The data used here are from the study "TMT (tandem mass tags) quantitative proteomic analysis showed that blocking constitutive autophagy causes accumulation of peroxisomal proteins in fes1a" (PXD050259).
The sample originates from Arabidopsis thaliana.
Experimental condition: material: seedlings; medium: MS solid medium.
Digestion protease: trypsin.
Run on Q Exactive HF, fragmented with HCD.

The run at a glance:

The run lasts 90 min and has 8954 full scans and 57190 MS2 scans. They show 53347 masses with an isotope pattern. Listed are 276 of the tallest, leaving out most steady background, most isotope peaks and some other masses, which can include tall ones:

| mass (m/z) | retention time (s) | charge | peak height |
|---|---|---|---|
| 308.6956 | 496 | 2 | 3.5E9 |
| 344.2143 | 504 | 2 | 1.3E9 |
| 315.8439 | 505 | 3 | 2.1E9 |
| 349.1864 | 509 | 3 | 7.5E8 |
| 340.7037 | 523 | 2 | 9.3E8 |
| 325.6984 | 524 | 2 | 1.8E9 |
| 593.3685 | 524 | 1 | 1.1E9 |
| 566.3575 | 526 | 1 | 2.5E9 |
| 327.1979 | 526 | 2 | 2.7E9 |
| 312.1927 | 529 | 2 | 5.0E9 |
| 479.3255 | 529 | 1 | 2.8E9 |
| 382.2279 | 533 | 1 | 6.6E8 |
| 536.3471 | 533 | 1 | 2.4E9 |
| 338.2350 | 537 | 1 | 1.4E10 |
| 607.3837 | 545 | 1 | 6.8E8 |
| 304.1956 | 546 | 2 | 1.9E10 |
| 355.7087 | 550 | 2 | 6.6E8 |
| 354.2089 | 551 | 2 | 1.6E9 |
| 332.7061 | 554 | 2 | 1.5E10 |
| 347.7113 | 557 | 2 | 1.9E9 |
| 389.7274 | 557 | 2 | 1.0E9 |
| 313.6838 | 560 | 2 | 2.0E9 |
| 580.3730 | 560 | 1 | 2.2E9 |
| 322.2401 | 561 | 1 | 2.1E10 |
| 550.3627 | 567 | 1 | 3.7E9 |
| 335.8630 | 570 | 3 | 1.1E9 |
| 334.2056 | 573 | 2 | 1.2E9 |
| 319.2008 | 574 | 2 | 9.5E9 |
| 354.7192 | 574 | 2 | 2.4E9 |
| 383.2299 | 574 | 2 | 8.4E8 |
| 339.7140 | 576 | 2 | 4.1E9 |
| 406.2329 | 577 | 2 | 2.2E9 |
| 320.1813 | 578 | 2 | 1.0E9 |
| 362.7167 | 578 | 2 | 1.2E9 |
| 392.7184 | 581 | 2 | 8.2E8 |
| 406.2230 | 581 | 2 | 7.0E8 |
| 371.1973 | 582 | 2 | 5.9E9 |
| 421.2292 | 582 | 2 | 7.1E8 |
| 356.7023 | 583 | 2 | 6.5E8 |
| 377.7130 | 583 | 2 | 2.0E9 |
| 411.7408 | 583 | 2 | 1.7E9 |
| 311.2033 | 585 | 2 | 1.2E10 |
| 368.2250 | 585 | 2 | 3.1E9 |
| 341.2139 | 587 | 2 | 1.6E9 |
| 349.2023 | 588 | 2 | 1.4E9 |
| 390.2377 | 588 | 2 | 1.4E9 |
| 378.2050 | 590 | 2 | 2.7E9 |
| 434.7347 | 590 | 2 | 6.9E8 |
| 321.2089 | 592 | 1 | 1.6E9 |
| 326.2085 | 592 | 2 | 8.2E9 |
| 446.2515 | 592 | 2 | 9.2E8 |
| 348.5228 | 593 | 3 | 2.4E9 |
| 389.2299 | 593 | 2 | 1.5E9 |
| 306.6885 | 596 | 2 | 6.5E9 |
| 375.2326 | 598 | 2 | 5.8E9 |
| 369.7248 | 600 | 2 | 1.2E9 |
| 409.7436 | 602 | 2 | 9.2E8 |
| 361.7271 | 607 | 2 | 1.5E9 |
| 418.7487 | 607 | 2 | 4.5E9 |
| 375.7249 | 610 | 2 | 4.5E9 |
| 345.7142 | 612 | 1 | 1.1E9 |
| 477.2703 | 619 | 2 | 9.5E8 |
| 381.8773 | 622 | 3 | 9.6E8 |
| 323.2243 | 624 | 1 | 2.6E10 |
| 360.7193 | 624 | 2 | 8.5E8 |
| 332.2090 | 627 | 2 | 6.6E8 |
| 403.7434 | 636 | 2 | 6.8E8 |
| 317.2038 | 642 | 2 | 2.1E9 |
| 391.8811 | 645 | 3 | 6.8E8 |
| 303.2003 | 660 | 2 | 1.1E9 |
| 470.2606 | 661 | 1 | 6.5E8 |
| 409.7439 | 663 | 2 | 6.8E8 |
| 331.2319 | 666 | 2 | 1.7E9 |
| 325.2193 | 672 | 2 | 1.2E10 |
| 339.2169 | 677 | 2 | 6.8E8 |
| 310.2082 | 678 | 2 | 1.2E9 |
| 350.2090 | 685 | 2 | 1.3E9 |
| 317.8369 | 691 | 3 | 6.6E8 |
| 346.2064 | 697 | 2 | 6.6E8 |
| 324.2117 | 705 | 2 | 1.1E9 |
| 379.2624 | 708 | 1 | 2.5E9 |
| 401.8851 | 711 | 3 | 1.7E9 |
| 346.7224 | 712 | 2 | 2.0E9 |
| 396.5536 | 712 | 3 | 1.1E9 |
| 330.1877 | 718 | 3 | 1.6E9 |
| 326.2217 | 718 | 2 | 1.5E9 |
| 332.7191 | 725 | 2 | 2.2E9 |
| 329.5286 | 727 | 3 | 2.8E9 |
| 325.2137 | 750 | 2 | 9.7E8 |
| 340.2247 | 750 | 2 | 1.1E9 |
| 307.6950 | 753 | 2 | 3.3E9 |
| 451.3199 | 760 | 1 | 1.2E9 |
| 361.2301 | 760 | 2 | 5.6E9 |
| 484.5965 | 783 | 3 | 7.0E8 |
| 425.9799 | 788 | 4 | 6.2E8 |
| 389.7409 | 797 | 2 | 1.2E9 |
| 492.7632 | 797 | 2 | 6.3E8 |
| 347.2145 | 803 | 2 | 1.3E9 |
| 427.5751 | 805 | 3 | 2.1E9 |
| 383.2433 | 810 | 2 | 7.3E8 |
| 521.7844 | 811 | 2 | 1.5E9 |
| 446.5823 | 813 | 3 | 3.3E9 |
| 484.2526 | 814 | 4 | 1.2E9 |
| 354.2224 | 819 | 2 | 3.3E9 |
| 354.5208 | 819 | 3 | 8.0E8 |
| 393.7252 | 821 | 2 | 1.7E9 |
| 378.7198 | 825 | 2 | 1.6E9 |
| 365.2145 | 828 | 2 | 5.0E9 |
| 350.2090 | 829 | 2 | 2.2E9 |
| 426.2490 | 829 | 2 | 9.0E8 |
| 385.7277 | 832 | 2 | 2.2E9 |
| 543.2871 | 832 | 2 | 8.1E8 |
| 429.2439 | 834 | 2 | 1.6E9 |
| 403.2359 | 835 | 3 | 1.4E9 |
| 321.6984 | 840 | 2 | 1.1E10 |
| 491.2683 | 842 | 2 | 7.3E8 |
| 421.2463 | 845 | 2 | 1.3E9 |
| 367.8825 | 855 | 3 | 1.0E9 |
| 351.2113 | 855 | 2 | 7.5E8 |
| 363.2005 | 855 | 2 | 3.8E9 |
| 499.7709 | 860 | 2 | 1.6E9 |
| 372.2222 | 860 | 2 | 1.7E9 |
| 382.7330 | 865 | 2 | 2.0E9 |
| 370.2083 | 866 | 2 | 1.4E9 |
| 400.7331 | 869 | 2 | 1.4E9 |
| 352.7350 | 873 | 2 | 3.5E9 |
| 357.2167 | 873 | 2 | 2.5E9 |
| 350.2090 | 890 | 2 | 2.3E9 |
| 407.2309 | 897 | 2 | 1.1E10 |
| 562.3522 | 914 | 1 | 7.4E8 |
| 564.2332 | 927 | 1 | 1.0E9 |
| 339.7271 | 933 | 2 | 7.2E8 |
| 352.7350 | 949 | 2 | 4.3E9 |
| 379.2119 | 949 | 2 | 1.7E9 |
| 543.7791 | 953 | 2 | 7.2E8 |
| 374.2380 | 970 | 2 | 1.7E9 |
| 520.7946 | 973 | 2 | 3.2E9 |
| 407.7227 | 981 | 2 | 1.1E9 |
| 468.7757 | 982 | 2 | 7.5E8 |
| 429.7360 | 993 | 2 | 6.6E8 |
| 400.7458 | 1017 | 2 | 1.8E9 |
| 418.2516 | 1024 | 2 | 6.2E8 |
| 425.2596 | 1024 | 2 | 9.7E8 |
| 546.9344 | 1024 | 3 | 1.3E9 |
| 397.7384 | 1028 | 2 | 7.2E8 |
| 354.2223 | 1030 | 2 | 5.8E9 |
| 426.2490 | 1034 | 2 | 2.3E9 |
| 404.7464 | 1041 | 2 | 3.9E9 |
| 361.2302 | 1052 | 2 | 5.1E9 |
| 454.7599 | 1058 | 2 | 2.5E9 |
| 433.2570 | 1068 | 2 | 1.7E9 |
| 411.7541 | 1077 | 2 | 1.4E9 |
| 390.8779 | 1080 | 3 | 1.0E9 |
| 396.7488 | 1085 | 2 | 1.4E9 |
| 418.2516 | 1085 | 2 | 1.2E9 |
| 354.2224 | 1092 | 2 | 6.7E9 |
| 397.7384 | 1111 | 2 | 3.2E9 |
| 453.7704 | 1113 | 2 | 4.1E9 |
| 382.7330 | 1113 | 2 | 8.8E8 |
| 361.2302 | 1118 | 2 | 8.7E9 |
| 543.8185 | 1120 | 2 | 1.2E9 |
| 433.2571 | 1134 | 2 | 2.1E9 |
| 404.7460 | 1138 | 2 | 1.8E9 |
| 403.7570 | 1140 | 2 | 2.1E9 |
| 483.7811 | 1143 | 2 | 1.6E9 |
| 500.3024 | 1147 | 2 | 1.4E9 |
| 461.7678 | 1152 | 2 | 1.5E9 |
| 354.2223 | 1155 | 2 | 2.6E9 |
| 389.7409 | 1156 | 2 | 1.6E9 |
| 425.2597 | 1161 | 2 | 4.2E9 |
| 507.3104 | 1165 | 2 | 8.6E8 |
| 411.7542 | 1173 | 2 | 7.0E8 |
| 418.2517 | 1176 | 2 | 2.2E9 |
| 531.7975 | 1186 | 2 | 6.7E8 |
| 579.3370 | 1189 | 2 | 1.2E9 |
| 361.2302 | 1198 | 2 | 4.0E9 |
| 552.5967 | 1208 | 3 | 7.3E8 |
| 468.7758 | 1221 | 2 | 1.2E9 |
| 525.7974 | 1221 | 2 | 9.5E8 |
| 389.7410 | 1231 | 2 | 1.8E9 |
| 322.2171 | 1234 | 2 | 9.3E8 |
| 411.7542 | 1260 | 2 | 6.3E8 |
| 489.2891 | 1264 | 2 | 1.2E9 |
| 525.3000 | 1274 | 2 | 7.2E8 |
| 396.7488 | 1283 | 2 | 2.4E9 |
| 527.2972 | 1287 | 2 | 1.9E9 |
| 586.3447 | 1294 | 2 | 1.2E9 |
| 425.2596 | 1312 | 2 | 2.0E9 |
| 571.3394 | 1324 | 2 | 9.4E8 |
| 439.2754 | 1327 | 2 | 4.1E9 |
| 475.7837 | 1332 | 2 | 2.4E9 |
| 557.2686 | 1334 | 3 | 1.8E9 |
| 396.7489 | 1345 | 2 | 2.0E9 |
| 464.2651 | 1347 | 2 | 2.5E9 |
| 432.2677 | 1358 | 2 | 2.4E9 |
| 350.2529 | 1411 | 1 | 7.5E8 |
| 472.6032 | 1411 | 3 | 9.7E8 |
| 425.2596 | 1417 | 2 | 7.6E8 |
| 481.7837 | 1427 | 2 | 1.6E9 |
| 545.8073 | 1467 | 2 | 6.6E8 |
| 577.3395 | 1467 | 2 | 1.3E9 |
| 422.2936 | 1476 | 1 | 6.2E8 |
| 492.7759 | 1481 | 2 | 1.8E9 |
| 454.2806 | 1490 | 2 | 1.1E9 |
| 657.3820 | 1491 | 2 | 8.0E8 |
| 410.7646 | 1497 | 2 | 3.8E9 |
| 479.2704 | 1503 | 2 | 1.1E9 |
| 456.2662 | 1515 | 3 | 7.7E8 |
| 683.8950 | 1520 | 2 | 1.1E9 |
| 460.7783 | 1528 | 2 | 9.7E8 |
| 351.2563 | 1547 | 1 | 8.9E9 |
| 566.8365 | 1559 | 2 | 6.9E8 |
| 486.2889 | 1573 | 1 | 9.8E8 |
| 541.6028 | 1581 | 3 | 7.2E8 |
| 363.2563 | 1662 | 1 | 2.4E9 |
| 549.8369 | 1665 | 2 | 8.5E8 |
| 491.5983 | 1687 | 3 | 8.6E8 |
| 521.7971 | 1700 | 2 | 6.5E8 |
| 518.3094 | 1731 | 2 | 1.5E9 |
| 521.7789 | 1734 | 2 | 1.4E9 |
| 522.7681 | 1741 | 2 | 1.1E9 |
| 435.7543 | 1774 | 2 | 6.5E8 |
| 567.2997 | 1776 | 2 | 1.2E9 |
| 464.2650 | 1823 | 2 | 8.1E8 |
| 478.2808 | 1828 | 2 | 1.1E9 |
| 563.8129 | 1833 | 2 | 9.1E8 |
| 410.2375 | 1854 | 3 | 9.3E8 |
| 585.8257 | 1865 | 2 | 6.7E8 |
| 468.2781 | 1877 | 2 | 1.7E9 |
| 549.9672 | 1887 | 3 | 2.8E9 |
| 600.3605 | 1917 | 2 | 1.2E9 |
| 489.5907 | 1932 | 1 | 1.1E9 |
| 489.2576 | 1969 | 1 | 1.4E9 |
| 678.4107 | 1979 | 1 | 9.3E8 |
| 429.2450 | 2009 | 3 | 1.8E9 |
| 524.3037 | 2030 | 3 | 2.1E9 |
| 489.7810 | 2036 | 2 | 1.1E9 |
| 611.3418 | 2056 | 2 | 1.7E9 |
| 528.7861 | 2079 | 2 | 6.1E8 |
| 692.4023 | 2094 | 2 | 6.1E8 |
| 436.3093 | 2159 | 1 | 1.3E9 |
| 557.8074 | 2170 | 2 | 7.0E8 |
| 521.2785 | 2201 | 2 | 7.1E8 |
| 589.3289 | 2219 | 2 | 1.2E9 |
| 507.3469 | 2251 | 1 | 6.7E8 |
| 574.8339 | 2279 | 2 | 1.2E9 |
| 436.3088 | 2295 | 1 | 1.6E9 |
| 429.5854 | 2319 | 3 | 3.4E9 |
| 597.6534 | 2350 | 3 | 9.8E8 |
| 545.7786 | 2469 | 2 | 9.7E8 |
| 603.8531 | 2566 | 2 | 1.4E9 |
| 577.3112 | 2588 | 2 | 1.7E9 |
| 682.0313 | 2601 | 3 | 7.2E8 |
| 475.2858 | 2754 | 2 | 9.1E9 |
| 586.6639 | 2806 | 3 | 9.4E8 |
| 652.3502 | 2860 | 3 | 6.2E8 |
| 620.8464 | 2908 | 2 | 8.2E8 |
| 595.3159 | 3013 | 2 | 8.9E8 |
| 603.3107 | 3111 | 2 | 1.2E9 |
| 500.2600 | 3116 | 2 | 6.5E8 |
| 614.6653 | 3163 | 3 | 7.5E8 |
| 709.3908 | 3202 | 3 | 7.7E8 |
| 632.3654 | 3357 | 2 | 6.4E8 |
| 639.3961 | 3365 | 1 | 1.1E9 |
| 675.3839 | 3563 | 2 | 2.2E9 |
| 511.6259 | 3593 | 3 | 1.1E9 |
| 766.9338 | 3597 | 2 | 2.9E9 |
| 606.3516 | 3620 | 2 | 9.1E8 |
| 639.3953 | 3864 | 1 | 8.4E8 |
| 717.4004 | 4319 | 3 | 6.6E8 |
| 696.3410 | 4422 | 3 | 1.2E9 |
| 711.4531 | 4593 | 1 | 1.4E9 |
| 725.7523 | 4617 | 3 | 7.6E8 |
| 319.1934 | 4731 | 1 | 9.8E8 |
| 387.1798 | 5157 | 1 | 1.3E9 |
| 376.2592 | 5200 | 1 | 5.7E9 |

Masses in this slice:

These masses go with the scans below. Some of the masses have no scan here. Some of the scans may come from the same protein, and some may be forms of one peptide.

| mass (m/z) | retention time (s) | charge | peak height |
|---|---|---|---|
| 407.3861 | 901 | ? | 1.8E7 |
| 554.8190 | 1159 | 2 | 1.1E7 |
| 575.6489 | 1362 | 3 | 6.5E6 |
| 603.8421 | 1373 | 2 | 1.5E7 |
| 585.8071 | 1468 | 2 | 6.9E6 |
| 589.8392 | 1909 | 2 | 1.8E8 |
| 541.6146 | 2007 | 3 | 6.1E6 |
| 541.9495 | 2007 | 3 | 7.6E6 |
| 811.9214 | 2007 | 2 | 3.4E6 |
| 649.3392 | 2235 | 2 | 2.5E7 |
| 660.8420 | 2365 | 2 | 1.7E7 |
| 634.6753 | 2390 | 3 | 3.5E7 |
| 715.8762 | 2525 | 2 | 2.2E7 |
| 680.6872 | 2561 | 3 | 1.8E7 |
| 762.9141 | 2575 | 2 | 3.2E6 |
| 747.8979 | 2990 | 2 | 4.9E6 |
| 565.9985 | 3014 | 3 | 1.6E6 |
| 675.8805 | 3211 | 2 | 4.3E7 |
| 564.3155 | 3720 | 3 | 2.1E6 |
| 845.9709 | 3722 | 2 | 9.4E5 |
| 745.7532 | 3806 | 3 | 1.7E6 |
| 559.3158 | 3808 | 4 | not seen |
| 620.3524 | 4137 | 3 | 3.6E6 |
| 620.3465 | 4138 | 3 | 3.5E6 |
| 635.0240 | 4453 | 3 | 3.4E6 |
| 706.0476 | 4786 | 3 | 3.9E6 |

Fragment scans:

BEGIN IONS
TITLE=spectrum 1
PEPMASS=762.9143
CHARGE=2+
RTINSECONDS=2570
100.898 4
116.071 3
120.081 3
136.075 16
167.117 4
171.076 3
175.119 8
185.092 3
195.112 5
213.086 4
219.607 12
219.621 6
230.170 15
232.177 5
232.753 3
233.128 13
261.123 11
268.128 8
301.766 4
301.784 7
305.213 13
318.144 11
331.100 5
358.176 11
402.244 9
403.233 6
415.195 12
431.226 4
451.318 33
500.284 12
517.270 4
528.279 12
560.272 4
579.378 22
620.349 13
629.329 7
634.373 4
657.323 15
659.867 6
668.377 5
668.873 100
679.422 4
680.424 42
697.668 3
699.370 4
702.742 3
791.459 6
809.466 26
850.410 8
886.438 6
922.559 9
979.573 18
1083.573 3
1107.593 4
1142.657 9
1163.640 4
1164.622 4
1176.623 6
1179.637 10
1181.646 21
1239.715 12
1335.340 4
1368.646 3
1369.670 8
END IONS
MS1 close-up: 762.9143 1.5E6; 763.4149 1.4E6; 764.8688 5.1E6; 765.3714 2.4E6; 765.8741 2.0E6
Likeliest peptide: no confident match

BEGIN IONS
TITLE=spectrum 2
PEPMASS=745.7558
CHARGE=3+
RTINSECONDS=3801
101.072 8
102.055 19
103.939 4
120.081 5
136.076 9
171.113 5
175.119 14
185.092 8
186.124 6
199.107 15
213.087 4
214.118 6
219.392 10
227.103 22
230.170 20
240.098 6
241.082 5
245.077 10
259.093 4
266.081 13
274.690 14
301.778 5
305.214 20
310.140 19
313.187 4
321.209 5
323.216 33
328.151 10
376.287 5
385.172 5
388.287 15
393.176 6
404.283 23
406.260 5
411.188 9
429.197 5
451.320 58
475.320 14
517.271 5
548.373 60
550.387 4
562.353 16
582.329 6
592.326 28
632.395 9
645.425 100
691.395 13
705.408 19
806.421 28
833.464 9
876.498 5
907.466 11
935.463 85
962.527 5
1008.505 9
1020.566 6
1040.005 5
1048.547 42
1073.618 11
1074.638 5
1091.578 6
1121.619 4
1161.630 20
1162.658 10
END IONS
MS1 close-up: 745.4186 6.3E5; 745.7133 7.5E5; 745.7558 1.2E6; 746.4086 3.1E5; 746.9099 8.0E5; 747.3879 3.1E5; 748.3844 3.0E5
Likeliest peptide: (+304.21)-VASEDEIIPETTPPK(+304.21) at M+1
Estimated probability: 99%
Fragment matches: 451.32 (y1 +K(+304.21)), 548.37 (y2 +P), 274.69 (y2++), 645.43 (y3 +P), 323.22 (y3++), 1073.62 (y7), 404.28 (b1 +(+304.21)-V), 475.32 (b2 +A), 562.35 (b3 +S), 691.40 (b4 +E), 806.42 (b5 +D), 935.46 (b6 +E), 1048.55 (b7 +I), 1161.63 (b8 +I), 907.47 (y14-NH3++), 376.29 (a1), 171.11 (internal-TP-CO), 199.11 (internal-TP), 227.10 (internal-PE), 245.08 (internal-ED), 310.14 (internal-PET-H2O), 328.15 (internal-PET), 429.20 (internal-PETT), 102.06 (imm. E), 305.21 (intact tag)

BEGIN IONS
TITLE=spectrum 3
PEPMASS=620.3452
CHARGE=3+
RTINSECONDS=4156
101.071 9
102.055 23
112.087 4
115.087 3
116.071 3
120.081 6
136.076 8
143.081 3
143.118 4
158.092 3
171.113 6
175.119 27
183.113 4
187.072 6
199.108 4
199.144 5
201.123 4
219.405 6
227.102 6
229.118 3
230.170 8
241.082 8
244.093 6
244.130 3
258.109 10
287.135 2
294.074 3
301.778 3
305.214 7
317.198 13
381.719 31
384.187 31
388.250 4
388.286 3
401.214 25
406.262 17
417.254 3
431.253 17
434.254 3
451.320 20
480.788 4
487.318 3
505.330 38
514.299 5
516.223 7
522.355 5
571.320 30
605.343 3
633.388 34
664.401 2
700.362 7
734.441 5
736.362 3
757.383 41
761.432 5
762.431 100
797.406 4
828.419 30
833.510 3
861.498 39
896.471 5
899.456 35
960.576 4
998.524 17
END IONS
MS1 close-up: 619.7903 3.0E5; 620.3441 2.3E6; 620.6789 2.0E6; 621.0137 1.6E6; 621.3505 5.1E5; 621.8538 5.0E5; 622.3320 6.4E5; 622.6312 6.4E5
Likeliest peptide: (+304.21)-TVQEVVAAGEGIPER
Estimated probability: 50%
Other possibilities: (+304.21)-TVQEVVAAGEGLPER (50%)
These differ only by I and L, which have the same mass.
Fragment matches, taking the likeliest candidate: 175.12 (y1 +R), 401.21 (y3 +PE), 514.30 (y4 +I), 571.32 (y5 +G), 700.36 (y6 +E), 757.38 (y7 +G), 828.42 (y8 +A), 899.46 (y9 +A), 998.52 (y10 +V), 406.26 (b1 +(+304.21)-T), 505.33 (b2 +V), 633.39 (b3 +Q), 762.43 (b4 +E), 861.50 (b5 +V), 960.58 (b6 +V), 158.09 (y1-NH3), 287.14 (y2-NH3), 384.19 (y3-NH3), 487.32 (b2-H2O), 734.44 (a4), 115.09 (internal-AA-CO), 143.08 (internal-AA), 143.12 (internal-VA-CO), 171.11 (internal-VA), 187.07 (internal-GE), 199.11 (internal-PE-CO), 199.14 (internal-VV), 201.12 (internal-EV-CO), 227.10 (internal-PE), 229.12 (internal-EV), 244.09 (internal-GEG), 258.11 (internal-QE), 101.07 (imm. Q), 102.06 (imm. E), 112.09 (imm. R-NH3), 305.21 (intact tag)

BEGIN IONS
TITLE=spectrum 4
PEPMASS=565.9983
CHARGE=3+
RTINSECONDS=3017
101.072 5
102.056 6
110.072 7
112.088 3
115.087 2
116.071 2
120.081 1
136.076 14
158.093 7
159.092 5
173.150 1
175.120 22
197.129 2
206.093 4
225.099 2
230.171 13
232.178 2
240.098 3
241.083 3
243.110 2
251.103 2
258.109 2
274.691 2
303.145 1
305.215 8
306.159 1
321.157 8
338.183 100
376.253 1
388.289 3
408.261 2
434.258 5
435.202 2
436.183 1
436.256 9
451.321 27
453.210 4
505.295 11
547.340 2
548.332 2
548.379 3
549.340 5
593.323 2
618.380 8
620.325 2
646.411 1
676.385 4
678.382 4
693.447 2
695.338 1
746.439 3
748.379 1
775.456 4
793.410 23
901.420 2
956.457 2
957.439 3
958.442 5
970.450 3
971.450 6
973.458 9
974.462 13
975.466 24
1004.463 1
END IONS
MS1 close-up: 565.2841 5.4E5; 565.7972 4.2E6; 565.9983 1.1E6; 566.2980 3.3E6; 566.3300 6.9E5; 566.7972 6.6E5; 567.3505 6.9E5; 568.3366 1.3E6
Likeliest peptide: (+304.21)-EALQEQELK(+304.21)
Estimated probability: 75%
Fragment matches: 451.32 (y1 +K(+304.21)), 693.45 (y3 +EL), 434.26 (b1 +(+304.21)-E), 505.30 (b2 +A), 618.38 (b3 +L), 746.44 (b4 +Q), 101.07 (imm. Q), 102.06 (imm. E), 305.22 (intact tag)

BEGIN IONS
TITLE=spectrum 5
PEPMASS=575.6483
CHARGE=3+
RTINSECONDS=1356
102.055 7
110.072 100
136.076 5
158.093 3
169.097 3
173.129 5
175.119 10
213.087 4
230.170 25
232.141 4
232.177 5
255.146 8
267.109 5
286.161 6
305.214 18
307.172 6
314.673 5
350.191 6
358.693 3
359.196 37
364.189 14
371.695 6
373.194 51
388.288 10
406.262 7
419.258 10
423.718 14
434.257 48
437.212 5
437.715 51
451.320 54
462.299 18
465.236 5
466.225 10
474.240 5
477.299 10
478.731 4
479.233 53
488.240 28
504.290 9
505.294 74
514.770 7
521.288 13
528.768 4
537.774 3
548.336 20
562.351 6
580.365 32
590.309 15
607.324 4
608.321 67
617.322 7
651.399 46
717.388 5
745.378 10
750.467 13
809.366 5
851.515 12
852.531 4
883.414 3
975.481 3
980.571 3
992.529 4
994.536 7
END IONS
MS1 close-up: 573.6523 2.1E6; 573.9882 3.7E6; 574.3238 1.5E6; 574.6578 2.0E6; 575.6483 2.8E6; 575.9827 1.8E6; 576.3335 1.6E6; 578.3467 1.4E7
Likeliest peptide: (+304.21)-ESSHETVAEK(+304.21)
Estimated probability: 99%
Fragment matches: 451.32 (y1 +K(+304.21)), 580.37 (y2 +E), 651.40 (y3 +A), 750.47 (y4 +V), 851.52 (y5 +T), 434.26 (b1 +(+304.21)-E), 521.29 (b2 +S), 608.32 (b3 +S), 745.38 (b4 +H), 373.19 (b4++), 437.72 (b5++ +E), 488.24 (b6++ +T), 537.77 (b7++ +V), 562.35 (y2-H2O), 590.31 (b3-H2O), 364.19 (b4-H2O++), 479.23 (b6-H2O++), 528.77 (b7-H2O++), 406.26 (a1), 717.39 (a4), 267.11 (internal-HE), 102.06 (imm. E), 110.07 (imm. H), 305.21 (intact tag)

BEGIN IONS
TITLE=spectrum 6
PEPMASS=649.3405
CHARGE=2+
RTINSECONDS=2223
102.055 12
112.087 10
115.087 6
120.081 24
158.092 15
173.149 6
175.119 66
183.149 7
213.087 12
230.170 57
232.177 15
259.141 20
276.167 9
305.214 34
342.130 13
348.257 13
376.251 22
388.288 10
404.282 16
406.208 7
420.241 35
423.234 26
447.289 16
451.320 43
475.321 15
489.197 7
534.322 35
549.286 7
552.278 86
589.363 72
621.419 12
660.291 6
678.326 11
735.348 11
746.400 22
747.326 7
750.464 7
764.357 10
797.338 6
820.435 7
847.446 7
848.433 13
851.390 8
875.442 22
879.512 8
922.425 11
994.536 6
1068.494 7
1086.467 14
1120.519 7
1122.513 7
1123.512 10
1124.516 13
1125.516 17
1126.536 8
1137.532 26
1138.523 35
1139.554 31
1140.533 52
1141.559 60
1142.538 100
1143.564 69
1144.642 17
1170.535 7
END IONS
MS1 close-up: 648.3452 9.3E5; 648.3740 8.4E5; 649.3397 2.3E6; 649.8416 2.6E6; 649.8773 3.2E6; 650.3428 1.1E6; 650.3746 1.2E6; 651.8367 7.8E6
Likeliest peptide: (+304.21)-AASPDEFTR
Estimated probability: 99%
Fragment matches: 175.12 (y1 +R), 276.17 (y2 +T), 423.23 (y3 +F), 552.28 (y4 +E), 764.36 (y6 +PD), 851.39 (y7 +S), 922.43 (y8 +A), 376.25 (b1 +(+304.21)-A), 447.29 (b2 +A), 534.32 (b3 +S), 746.40 (b5 +PD), 875.44 (b6 +E), 158.09 (y1-NH3), 259.14 (y2-NH3), 406.21 (y3-NH3), 747.33 (y6-NH3), 348.26 (a1), 847.45 (a6), 342.13 (internal-PDE), 489.20 (internal-PDEF), 102.06 (imm. E), 112.09 (imm. R-NH3), 120.08 (imm. F), 305.21 (intact tag)

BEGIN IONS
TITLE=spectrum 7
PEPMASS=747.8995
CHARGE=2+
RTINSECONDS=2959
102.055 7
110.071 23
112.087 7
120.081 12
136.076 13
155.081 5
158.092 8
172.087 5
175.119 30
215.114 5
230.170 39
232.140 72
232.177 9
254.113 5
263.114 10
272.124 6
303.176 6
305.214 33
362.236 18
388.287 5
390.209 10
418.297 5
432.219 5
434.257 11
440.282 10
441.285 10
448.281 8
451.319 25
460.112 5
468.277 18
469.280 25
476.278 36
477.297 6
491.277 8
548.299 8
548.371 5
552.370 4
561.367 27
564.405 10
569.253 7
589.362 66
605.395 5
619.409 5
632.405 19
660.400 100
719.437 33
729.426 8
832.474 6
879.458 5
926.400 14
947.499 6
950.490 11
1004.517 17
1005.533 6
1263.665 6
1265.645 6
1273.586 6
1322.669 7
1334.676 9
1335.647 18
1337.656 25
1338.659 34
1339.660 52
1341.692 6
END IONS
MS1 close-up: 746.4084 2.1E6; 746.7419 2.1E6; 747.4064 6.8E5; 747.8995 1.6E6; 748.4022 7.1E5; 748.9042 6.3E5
Likeliest peptide: (+304.21)-GEGPYAAVVDGR
Estimated probability: 99%
Fragment matches: 175.12 (y1 +R), 232.14 (y2 +G), 947.50 (y9), 1004.52 (y10 +G), 362.24 (b1 +(+304.21)-G), 491.28 (b2 +E), 548.30 (b3 +G), 879.46 (b6 +PYA), 950.49 (b7 +A), 1263.67 (b10 +VVD), 158.09 (y1-NH3), 215.11 (y2-NH3), 272.12 (internal-VDG), 102.06 (imm. E), 112.09 (imm. R-NH3), 136.08 (imm. Y), 305.21 (intact tag)

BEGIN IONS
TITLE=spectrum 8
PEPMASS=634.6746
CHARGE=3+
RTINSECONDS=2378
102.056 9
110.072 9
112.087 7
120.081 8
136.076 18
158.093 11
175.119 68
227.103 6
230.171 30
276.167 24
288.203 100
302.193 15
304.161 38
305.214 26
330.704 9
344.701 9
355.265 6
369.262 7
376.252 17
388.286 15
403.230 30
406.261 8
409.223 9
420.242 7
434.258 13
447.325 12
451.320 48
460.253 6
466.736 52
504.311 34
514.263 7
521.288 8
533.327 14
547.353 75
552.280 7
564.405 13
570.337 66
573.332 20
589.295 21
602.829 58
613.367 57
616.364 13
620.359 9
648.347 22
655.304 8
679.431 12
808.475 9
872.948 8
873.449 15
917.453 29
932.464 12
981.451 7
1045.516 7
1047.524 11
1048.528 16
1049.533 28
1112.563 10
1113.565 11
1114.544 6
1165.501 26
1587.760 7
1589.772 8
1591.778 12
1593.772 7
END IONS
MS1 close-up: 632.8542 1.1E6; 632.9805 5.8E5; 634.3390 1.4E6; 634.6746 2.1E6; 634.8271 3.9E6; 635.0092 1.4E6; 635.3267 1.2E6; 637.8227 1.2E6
Likeliest peptide: (+304.21)-K(+304.21)PEEEEFETR
Estimated probability: 90%
Fragment matches: 175.12 (y1 +R), 276.17 (y2 +T), 552.28 (y4 +FE), 1165.50 (y9), 369.26 (b1++ +(+304.21)-K(+304.21)), 158.09 (y1-NH3), 102.06 (imm. E), 112.09 (imm. R-NH3), 120.08 (imm. F), 305.21 (intact tag)

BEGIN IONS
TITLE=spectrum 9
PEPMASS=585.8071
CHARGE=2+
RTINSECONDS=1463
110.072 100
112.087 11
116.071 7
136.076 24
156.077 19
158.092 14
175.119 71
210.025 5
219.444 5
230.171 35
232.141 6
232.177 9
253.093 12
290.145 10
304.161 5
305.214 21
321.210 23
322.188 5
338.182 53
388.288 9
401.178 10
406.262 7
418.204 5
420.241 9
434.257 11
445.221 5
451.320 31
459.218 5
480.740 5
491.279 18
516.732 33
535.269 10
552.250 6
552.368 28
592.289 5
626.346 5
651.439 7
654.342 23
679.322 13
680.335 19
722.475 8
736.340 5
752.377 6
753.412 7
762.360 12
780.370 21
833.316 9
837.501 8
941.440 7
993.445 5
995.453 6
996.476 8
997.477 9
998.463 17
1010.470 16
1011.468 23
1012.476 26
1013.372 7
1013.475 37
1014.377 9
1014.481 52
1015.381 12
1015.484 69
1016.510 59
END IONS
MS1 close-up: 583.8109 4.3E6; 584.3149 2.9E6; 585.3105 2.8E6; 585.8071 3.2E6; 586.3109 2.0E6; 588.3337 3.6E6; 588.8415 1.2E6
Likeliest peptide: (+304.21)-GEYVNER
Estimated probability: 98%
Fragment matches: 175.12 (y1 +R), 304.16 (y2 +E), 418.20 (y3 +N), 680.34 (y5 +YV), 491.28 (b2 +(+304.21)-GE), 654.34 (b3 +Y), 753.41 (b4 +V), 158.09 (y1-NH3), 401.18 (y3-NH3), 626.35 (a3), 112.09 (imm. R-NH3), 136.08 (imm. Y), 305.21 (intact tag)

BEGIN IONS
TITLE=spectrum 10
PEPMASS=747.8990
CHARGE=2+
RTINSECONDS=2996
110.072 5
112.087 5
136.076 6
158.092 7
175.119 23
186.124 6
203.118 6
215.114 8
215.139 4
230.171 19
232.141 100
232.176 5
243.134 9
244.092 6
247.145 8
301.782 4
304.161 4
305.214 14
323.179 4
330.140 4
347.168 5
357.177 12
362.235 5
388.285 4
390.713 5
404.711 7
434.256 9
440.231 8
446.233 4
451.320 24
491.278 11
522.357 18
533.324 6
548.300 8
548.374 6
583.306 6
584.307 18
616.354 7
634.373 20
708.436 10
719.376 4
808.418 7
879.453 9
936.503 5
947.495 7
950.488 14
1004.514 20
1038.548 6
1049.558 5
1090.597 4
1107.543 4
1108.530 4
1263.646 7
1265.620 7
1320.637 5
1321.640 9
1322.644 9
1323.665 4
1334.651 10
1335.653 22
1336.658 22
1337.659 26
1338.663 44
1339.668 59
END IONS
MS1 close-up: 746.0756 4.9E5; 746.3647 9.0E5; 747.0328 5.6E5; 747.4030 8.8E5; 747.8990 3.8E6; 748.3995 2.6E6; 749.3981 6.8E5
The same precursor as scan 7. The peaks in common include scan 7's b3, b6, b7, b10, y1, y2, y9 and y10.
Likeliest peptide: (+304.21)-GEGPYAAVVDGR
Estimated probability: 99%
Fragment matches: 175.12 (y1 +R), 232.14 (y2 +G), 347.17 (y3 +D), 446.23 (y4 +V), 947.50 (y9), 1004.51 (y10 +G), 362.24 (b1 +(+304.21)-G), 491.28 (b2 +E), 548.30 (b3 +G), 808.42 (b5 +PY), 879.45 (b6 +A), 950.49 (b7 +A), 1049.56 (b8 +V), 1263.65 (b10 +VD), 158.09 (y1-NH3), 215.11 (y2-NH3), 330.14 (y3-NH3), 112.09 (imm. R-NH3), 136.08 (imm. Y), 305.21 (intact tag)

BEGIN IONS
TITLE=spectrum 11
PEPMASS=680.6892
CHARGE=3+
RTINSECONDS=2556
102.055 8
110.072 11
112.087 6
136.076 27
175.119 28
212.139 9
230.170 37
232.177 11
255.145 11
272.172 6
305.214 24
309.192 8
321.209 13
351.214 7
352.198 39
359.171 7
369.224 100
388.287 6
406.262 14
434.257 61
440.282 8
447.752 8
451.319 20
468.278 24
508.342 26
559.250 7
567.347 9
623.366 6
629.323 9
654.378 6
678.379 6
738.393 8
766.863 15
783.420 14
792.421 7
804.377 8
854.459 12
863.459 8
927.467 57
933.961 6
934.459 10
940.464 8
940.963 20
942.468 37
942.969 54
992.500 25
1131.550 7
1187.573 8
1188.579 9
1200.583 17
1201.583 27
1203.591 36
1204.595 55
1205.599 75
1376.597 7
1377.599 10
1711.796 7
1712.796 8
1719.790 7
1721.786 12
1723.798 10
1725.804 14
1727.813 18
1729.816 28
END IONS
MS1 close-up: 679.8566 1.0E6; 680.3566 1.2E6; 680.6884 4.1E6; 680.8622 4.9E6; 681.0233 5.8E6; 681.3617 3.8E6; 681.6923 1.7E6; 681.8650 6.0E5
Likeliest peptide: (+304.21)-YVSEAYERDDGK(+304.21)
Estimated probability: 99%
Fragment matches: 451.32 (y1 +K(+304.21)), 508.34 (y2 +G), 623.37 (y3 +D), 738.39 (y4 +D), 447.75 (y5++ +R), 629.32 (y8++ +AYE), 468.28 (b1 +(+304.21)-Y), 567.35 (b2 +V), 654.38 (b3 +S), 783.42 (b4 +E), 854.46 (b5 +A), 766.86 (b10++), 440.28 (a1), 102.06 (imm. E), 112.09 (imm. R-NH3), 136.08 (imm. Y), 305.21 (intact tag)
Likely interfering peptide: (+304.21)-EPFNAEPPR, 2+, precursor 680.86. Ions: 175.12 (y1), 272.17 (y2), 369.22 (y3), 678.38 (b3), 792.42 (b4), 863.46 (b5), 927.47 (y8), 992.50 (b6)

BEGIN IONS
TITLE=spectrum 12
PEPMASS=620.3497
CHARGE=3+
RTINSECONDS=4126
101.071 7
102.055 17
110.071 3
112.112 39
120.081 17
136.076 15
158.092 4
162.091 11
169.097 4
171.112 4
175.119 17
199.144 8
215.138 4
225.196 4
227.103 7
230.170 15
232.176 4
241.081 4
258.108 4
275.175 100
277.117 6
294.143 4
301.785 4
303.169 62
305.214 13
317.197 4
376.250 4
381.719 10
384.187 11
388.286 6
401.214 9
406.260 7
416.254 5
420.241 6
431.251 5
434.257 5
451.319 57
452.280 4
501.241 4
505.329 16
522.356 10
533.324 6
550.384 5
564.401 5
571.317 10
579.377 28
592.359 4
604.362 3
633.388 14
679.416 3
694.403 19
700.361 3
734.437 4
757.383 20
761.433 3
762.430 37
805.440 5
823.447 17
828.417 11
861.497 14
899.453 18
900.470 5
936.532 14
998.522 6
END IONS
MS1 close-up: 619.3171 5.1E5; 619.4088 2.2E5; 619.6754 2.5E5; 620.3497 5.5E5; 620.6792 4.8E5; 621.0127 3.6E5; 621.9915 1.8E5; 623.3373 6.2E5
Likeliest peptide: (+304.21)-TVQEVVAAGEGIPER
Estimated probability: 45%
Other possibilities: (+304.21)-TVQEVVAAGEGLPER (45%)
These differ only by I and L, which have the same mass.
Fragment matches, taking the likeliest candidate: 175.12 (y1 +R), 401.21 (y3 +PE), 571.32 (y5 +GI), 700.36 (y6 +E), 757.38 (y7 +G), 828.42 (y8 +A), 899.45 (y9 +A), 998.52 (y10 +V), 406.26 (b1 +(+304.21)-T), 505.33 (b2 +V), 633.39 (b3 +Q), 762.43 (b4 +E), 861.50 (b5 +V), 158.09 (y1-NH3), 384.19 (y3-NH3), 734.44 (a4), 258.11 (internal-AGE), 101.07 (imm. Q), 102.06 (imm. E), 305.21 (intact tag)

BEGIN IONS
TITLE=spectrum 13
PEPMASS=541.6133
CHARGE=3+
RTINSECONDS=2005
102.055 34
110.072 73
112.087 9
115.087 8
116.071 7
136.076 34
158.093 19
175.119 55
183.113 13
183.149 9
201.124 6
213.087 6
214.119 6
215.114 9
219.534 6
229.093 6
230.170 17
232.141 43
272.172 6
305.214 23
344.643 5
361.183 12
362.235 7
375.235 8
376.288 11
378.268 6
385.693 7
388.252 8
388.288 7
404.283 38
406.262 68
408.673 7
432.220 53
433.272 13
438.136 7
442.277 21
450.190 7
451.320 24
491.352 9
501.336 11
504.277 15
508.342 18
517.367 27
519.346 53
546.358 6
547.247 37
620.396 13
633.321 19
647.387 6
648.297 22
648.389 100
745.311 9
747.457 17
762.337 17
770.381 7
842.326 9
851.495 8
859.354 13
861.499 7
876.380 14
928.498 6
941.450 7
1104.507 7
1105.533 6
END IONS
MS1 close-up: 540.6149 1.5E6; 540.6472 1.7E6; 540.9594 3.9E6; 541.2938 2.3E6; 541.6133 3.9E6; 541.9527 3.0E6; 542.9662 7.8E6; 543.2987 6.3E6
Likeliest peptide: (+304.21)-TIEVNNTDAEGR
Estimated probability: 99%
Fragment matches: 175.12 (y1 +R), 232.14 (y2 +G), 361.18 (y3 +E), 432.22 (y4 +A), 547.25 (y5 +D), 648.30 (y6 +T), 762.34 (y7 +N), 876.38 (y8 +N), 406.26 (b1 +(+304.21)-T), 519.35 (b2 +I), 648.39 (b3 +E), 747.46 (b4 +V), 861.50 (b5 +N), 158.09 (y1-NH3), 215.11 (y2-NH3), 745.31 (y7-NH3), 859.35 (y8-NH3), 501.34 (b2-H2O), 378.27 (a1), 491.35 (a2), 620.40 (a3), 214.12 (internal-VN), 229.09 (internal-NN), 102.06 (imm. E), 112.09 (imm. R-NH3), 305.21 (intact tag)

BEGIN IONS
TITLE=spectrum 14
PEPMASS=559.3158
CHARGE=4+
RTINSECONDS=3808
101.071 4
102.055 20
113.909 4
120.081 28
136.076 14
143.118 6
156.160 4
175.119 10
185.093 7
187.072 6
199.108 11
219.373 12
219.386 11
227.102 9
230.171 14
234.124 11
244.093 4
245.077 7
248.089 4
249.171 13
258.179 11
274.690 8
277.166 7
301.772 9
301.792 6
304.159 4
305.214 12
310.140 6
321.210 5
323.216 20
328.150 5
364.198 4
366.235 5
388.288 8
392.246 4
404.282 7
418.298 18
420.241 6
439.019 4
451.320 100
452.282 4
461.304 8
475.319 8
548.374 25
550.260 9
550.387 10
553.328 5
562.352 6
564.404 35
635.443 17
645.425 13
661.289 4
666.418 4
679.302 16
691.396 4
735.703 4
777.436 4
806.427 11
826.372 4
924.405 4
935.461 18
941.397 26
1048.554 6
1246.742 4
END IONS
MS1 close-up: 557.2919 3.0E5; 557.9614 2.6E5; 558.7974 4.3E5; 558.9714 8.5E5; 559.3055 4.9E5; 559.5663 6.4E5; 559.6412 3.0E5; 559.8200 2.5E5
Likeliest peptide: (+304.21)-VASEDEIIPETTPPK(+304.21)
Estimated probability: 99%
Fragment matches: 451.32 (y1 +K(+304.21)), 548.37 (y2 +P), 274.69 (y2++), 645.43 (y3 +P), 323.22 (y3++), 404.28 (b1 +(+304.21)-V), 475.32 (b2 +A), 562.35 (b3 +S), 691.40 (b4 +E), 806.43 (b5 +D), 935.46 (b6 +E), 1048.55 (b7 +I), 310.14 (internal-PET-H2O), 328.15 (internal-PET), 102.06 (imm. E), 305.21 (intact tag)

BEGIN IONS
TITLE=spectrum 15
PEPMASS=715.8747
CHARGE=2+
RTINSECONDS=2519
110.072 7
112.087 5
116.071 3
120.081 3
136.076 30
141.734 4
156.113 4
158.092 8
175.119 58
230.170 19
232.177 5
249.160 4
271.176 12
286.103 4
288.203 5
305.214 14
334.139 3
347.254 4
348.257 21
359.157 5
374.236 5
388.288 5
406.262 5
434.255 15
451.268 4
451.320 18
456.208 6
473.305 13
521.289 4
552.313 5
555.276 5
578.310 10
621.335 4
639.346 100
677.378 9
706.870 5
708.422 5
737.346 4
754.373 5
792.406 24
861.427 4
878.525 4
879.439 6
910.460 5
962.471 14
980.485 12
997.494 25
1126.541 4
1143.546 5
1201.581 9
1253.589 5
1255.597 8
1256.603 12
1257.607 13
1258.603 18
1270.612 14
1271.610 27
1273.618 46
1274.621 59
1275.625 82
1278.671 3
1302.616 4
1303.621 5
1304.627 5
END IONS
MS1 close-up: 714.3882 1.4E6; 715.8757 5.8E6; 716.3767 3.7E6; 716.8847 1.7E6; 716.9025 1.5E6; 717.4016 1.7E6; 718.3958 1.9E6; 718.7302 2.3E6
Likeliest peptide: (+304.21)-ESGVDSTYLR
Estimated probability: 99%
Fragment matches: 175.12 (y1 +R), 288.20 (y2 +L), 451.27 (y3 +Y), 552.31 (y4 +T), 639.35 (y5 +S), 754.37 (y6 +D), 910.46 (y8 +GV), 997.49 (y9 +S), 434.26 (b1 +(+304.21)-E), 521.29 (b2 +S), 578.31 (b3 +G), 677.38 (b4 +V), 792.41 (b5 +D), 879.44 (b6 +S), 980.49 (b7 +T), 1143.55 (b8 +Y), 158.09 (y1-NH3), 271.18 (y2-NH3), 621.34 (y5-H2O), 737.35 (y6-NH3), 861.43 (b6-H2O), 962.47 (b7-H2O), 406.26 (a1), 706.87 (prec-H2O++), 359.16 (internal-SGVD), 112.09 (imm. R-NH3), 136.08 (imm. Y), 305.21 (intact tag)

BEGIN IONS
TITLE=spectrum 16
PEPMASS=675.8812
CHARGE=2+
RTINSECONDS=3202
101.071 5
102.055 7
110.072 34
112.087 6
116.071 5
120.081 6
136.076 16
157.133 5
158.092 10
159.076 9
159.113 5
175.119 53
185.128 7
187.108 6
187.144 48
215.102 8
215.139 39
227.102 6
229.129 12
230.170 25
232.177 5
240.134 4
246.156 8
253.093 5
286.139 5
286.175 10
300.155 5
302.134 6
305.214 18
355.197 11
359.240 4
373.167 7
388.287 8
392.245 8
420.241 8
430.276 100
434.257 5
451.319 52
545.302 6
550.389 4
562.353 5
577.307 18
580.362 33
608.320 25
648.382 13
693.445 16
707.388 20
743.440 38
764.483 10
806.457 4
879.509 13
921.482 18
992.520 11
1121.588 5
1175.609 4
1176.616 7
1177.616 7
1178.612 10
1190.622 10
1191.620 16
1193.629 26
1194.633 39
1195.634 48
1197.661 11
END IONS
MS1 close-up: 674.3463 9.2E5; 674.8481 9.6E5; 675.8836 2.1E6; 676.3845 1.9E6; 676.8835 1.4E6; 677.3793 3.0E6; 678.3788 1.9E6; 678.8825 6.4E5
Likeliest peptide: (+304.21)-STDVVDAIAR
Estimated probability: 99%
Fragment matches: 175.12 (y1 +R), 246.16 (y2 +A), 359.24 (y3 +I), 430.28 (y4 +A), 545.30 (y5 +D), 743.44 (y7 +VV), 392.25 (b1 +(+304.21)-S), 608.32 (b3 +TD), 707.39 (b4 +V), 806.46 (b5 +V), 921.48 (b6 +D), 992.52 (b7 +A), 158.09 (y1-NH3), 229.13 (y2-NH3), 286.14 (internal-VDA), 300.16 (internal-DAI), 112.09 (imm. R-NH3), 305.21 (intact tag)

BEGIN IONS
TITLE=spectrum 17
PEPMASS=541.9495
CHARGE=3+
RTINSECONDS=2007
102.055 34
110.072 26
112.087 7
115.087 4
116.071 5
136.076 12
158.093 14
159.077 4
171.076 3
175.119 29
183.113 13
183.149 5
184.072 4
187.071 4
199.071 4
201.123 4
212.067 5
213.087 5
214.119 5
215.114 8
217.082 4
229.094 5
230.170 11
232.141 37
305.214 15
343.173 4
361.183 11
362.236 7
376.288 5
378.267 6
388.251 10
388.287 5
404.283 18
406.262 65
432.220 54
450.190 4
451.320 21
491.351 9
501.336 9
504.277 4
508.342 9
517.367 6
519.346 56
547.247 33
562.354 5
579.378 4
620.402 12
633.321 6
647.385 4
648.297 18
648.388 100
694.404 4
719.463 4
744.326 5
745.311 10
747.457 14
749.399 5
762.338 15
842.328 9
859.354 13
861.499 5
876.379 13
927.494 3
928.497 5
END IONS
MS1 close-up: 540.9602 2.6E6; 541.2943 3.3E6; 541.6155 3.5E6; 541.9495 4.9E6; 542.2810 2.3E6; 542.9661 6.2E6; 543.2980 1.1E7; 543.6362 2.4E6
Likeliest peptide: (+304.21)-TIEVNNTDAEGR at M+1
Estimated probability: 99%
Fragment matches: 175.12 (y1 +R), 232.14 (y2 +G), 361.18 (y3 +E), 432.22 (y4 +A), 547.25 (y5 +D), 648.30 (y6 +T), 762.34 (y7 +N), 876.38 (y8 +N), 406.26 (b1 +(+304.21)-T), 519.35 (b2 +I), 648.39 (b3 +E), 747.46 (b4 +V), 861.50 (b5 +N), 158.09 (y1-NH3), 215.11 (y2-NH3), 343.17 (y3-H2O), 744.33 (y7-H2O), 745.31 (y7-NH3), 859.35 (y8-NH3), 501.34 (b2-H2O), 378.27 (a1), 491.35 (a2), 719.46 (a4), 159.08 (internal-DA-CO), 187.07 (internal-DA), 199.07 (internal-TD-H2O), 214.12 (internal-VN), 217.08 (internal-TD), 229.09 (internal-NN), 102.06 (imm. E), 112.09 (imm. R-NH3), 305.21 (intact tag)

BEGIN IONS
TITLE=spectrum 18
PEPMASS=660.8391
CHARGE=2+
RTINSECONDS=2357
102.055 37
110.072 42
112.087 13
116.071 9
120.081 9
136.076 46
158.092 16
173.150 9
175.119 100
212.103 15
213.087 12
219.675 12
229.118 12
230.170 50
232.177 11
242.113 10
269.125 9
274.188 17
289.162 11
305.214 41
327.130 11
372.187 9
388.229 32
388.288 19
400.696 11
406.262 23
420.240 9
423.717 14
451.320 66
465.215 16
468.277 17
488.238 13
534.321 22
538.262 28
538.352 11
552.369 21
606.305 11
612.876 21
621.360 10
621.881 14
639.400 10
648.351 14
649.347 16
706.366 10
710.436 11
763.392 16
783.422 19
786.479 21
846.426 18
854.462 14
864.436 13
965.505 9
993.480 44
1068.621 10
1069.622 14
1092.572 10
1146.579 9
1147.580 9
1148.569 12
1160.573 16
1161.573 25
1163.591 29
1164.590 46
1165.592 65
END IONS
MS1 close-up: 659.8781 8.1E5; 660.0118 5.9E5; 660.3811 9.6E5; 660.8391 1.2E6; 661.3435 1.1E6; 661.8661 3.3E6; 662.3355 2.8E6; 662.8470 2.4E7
Against scan 11, the neutral mass is about 719.38 Da lighter. The peaks in common include scan 11's b1, b4 and b5.
Likeliest peptide: (+304.21)-YVSEAYER
Estimated probability: 95%
Fragment matches: 175.12 (y1 +R), 538.26 (y4 +AYE), 468.28 (b1 +(+304.21)-Y), 783.42 (b4 +VSE), 854.46 (b5 +A), 1146.58 (b7 +YE), 158.09 (y1-NH3), 102.06 (imm. E), 112.09 (imm. R-NH3), 136.08 (imm. Y), 305.21 (intact tag), 1147.58 (b7 isotope)

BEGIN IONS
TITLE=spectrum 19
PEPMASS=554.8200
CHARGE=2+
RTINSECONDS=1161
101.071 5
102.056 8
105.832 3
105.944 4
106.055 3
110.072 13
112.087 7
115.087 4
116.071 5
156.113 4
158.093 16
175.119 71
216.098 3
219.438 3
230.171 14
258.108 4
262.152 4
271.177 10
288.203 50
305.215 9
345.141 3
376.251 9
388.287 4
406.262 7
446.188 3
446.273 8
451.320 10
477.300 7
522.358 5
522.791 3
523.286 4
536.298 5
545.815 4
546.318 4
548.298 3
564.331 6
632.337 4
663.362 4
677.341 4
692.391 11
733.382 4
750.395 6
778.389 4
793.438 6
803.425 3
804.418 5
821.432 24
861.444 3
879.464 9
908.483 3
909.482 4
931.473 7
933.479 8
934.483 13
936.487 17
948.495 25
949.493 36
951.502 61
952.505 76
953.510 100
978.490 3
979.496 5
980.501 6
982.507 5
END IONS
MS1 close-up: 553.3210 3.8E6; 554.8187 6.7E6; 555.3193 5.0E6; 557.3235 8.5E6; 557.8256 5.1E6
Likeliest peptide: (+304.21)-ATSQEIR
Estimated probability: 85%
Fragment matches: 175.12 (y1 +R), 288.20 (y2 +I), 632.34 (y5 +SQE), 733.38 (y6 +T), 376.25 (b1 +(+304.21)-A), 477.30 (b2 +T), 564.33 (b3 +S), 692.39 (b4 +Q), 821.43 (b5 +E), 158.09 (y1-NH3), 271.18 (y2-NH3), 546.32 (b3-H2O), 803.43 (b5-H2O), 793.44 (a5), 545.82 (prec-H2O++), 345.14 (internal-SQE), 446.19 (internal-TSQE), 101.07 (imm. Q), 102.06 (imm. E), 112.09 (imm. R-NH3), 305.22 (intact tag)

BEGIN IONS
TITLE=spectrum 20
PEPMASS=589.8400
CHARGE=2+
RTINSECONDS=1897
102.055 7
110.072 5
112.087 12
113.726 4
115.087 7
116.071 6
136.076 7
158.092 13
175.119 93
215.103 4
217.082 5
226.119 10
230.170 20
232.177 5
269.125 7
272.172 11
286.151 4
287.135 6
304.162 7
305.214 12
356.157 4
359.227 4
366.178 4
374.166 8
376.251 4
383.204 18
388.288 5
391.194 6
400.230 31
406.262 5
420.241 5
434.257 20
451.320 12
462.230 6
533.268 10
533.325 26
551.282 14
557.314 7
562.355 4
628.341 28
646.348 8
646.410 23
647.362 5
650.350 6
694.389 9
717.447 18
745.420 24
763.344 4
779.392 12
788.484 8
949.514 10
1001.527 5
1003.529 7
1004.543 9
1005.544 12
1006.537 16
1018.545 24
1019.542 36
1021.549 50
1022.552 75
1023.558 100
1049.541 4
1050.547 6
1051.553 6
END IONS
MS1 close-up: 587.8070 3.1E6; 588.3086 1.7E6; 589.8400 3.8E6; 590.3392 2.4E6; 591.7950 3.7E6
Likeliest peptide: (+304.21)-EVIAASER
Estimated probability: 99%
Fragment matches: 175.12 (y1 +R), 304.16 (y2 +E), 391.19 (y3 +S), 462.23 (y4 +A), 533.27 (y5 +A), 646.35 (y6 +I), 745.42 (y7 +V), 434.26 (b1 +(+304.21)-E), 533.33 (b2 +V), 646.41 (b3 +I), 717.45 (b4 +A), 788.48 (b5 +A), 158.09 (y1-NH3), 286.15 (y2-H2O), 287.14 (y2-NH3), 374.17 (y3-NH3), 628.34 (y6-H2O), 406.26 (a1), 102.06 (imm. E), 112.09 (imm. R-NH3), 305.21 (intact tag)

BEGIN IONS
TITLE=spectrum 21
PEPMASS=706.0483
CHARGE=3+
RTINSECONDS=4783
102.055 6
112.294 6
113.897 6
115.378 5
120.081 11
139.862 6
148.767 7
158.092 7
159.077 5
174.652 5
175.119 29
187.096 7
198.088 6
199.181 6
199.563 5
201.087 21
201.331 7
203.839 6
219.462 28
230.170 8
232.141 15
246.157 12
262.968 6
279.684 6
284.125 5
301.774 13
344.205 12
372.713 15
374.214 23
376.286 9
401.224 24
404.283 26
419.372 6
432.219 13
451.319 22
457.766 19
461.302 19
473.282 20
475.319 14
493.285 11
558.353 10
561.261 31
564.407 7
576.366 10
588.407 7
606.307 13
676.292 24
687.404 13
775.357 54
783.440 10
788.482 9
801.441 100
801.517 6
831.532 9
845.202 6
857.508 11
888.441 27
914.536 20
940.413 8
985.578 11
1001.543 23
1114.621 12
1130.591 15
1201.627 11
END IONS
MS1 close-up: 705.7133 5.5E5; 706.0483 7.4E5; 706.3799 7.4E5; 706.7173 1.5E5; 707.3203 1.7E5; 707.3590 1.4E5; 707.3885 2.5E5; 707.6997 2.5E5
Likeliest peptide: (+304.21)-VGPEGGLAELIVDEAEGR at M+1
Estimated probability: 99%
Fragment matches: 175.12 (y1 +R), 232.14 (y2 +G), 432.22 (y4 +AE), 561.26 (y5 +E), 676.29 (y6 +D), 775.36 (y7 +V), 888.44 (y8 +I), 1001.54 (y9 +L), 1130.59 (y10 +E), 1201.63 (y11 +A), 404.28 (b1 +(+304.21)-V), 461.30 (b2 +G), 558.35 (b3 +P), 687.40 (b4 +E), 801.44 (b6 +GG), 914.54 (b7 +L), 985.58 (b8 +A), 1114.62 (b9 +E), 158.09 (y1-NH3), 783.44 (b6-H2O), 376.29 (a1), 201.09 (internal-AE), 284.13 (internal-GPE), 102.06 (imm. E)

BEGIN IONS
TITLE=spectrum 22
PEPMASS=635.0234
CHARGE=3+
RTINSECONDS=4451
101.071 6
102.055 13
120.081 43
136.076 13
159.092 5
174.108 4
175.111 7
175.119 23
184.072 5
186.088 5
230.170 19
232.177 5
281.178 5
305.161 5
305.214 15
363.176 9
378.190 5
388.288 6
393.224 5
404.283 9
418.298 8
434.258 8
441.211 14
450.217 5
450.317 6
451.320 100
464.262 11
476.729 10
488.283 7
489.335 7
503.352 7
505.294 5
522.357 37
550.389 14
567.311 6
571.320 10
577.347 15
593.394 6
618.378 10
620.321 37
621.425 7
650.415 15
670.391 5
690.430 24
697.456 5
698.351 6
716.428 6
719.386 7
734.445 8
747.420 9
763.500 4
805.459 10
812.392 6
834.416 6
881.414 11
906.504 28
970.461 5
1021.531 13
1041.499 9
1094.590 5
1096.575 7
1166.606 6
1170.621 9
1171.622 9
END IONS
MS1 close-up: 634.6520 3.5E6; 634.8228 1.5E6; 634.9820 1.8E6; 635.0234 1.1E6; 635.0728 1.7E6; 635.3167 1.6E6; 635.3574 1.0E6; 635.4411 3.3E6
Likeliest peptide: (+304.21)-FDMGGSAAVLGAAK(+304.21)
Estimated probability: 99%
Fragment matches: 451.32 (y1 +K(+304.21)), 522.36 (y2 +A), 593.39 (y3 +A), 650.42 (y4 +G), 763.50 (y5 +L), 567.31 (b2 +(+304.21)-FD), 698.35 (b3 +M), 812.39 (b5 +GG), 970.46 (b7 +SA), 1041.50 (b8 +A), 881.41 (b6-H2O), 120.08 (imm. F), 305.21 (intact tag)
Likely interfering peptide: (+304.21)-EADVDGDGQINYEEFVK(+304.21), 4+, precursor 634.82. Ions: 505.29 (b2), 550.39 (y2), 620.32 (b3), 697.46 (y3), 719.39 (b4), 834.42 (b5)

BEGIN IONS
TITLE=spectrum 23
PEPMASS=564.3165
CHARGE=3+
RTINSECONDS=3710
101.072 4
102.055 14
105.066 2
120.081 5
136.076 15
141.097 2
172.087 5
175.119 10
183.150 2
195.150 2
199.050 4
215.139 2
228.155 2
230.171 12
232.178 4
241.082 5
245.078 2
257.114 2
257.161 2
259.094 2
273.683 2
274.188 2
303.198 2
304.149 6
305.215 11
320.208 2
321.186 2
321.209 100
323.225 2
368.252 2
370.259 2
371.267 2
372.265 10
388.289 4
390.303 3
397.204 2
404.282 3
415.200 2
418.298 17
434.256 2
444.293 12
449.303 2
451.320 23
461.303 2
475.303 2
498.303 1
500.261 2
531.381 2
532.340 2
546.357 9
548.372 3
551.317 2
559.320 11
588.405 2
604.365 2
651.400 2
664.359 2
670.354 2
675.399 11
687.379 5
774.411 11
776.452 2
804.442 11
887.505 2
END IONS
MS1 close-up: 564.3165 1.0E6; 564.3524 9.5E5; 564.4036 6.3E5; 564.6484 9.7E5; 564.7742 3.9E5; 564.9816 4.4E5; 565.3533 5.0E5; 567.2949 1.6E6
Likeliest peptide: (+304.21)-LQEELSQN(+0.98)GIVR
Estimated probability: 99%
Fragment matches: 175.12 (y1 +R), 274.19 (y2 +V), 444.29 (y4 +GI), 559.32 (y5 +N(+0.98)), 687.38 (y6 +Q), 774.41 (y7 +S), 418.30 (b1 +(+304.21)-L), 546.36 (b2 +Q), 675.40 (b3 +E), 804.44 (b4 +E), 257.16 (y2-NH3), 670.35 (y6-NH3), 500.26 (y9-NH3++), 390.30 (a1), 776.45 (a4), 101.07 (imm. Q), 102.06 (imm. E), 305.22 (intact tag)

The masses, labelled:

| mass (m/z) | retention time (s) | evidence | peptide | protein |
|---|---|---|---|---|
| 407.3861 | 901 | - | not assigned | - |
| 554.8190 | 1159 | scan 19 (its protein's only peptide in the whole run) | (+304.21)-ATSQEIR | ATJ6 (or a close relative) (rests on one peptide) |
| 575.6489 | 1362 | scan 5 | (+304.21)-ESSHETVAEK(+304.21) | AHASS2 |
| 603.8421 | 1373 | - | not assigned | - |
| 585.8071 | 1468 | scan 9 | (+304.21)-GEYVNER | At5g08530 |
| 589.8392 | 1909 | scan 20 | (+304.21)-EVIAASER | LAP1 (or a close relative) |
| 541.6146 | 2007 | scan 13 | (+304.21)-TIEVNNTDAEGR | LAP1 (or a close relative) |
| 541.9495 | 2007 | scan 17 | (+304.21)-TIEVNNTDAEGR at M+1 | LAP1 (or a close relative) |
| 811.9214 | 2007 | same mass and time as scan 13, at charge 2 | (+304.21)-TIEVNNTDAEGR | LAP1 (or a close relative) |
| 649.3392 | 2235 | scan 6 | (+304.21)-AASPDEFTR | VAC14 |
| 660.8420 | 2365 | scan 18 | (+304.21)-YVSEAYER | SSL9 |
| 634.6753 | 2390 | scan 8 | (+304.21)-K(+304.21)PEEEEFETR | VLN3 |
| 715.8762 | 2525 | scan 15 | (+304.21)-ESGVDSTYLR | AHASS2 |
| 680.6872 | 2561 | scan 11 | (+304.21)-YVSEAYERDDGK(+304.21) | SSL9 |
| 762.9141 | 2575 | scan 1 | not assigned | - |
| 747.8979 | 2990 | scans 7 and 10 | (+304.21)-GEGPYAAVVDGR | SSL9 |
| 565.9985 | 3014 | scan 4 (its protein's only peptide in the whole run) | (+304.21)-EALQEQELK(+304.21) (uncertain) | At3g26990 (Q66GK1), if the peptide is right (rests on one peptide) |
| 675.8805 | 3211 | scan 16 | (+304.21)-STDVVDAIAR | At5g08530 |
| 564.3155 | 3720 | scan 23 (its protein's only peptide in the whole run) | (+304.21)-LQEELSQN(+0.98)GIVR | CHUP1 (rests on one peptide) |
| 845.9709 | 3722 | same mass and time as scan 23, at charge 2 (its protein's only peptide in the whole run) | (+304.21)-LQEELSQN(+0.98)GIVR | CHUP1 (rests on one peptide) |
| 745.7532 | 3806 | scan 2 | (+304.21)-VASEDEIIPETTPPK(+304.21) at M+1 | VLN3 |
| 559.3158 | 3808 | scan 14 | (+304.21)-VASEDEIIPETTPPK(+304.21) | VLN3 |
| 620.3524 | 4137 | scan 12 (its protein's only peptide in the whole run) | (+304.21)-TVQEVVAAGEGIPER (I or L uncertain) | Fe2OG dioxygenase domain-containing protein (A0A178UFR6) (rests on one peptide) |
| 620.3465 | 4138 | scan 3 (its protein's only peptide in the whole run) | (+304.21)-TVQEVVAAGEGIPER (I or L uncertain) | Fe2OG dioxygenase domain-containing protein (A0A178UFR6) (rests on one peptide) |
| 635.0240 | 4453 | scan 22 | (+304.21)-FDMGGSAAVLGAAK(+304.21) | LAP1 (or a close relative) |
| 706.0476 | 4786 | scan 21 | (+304.21)-VGPEGGLAELIVDEAEGR at M+1 | SSL9 |

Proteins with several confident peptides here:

- Scans 2, 8 and 14: 2 peptides of Villin-3 (VLN3, O81645). These scans cover residues 131-140 and 241-255 of its 965 residues.
- Scans 5 and 15: 2 peptides of Acetolactate synthase small subunit 2, chloroplastic (AHASS2, Q9FFF4). These scans cover residues 251-260 and 462-471 of its 477 residues.
- Scans 7, 10, 11, 18 and 21: 4 peptides of Protein STRICTOSIDINE SYNTHASE-LIKE 9 (SSL9, Q9M1J6). These scans cover residues 63-74, 134-151 and 342-353 of its 370 residues.
- Scans 9 and 16: 2 peptides of NADH dehydrogenase [ubiquinone] flavoprotein 1, mitochondrial (At5g08530, Q9FNN5). These scans cover residues 183-189 and 383-392 of its 486 residues.
- Scans 13, 17, 20 and 22: 3 peptides of Leucine aminopeptidase 1 (LAP1, P30184). These scans cover residues 312-325, 366-377 and 426-433 of its 520 residues. Each could also come from a close relative.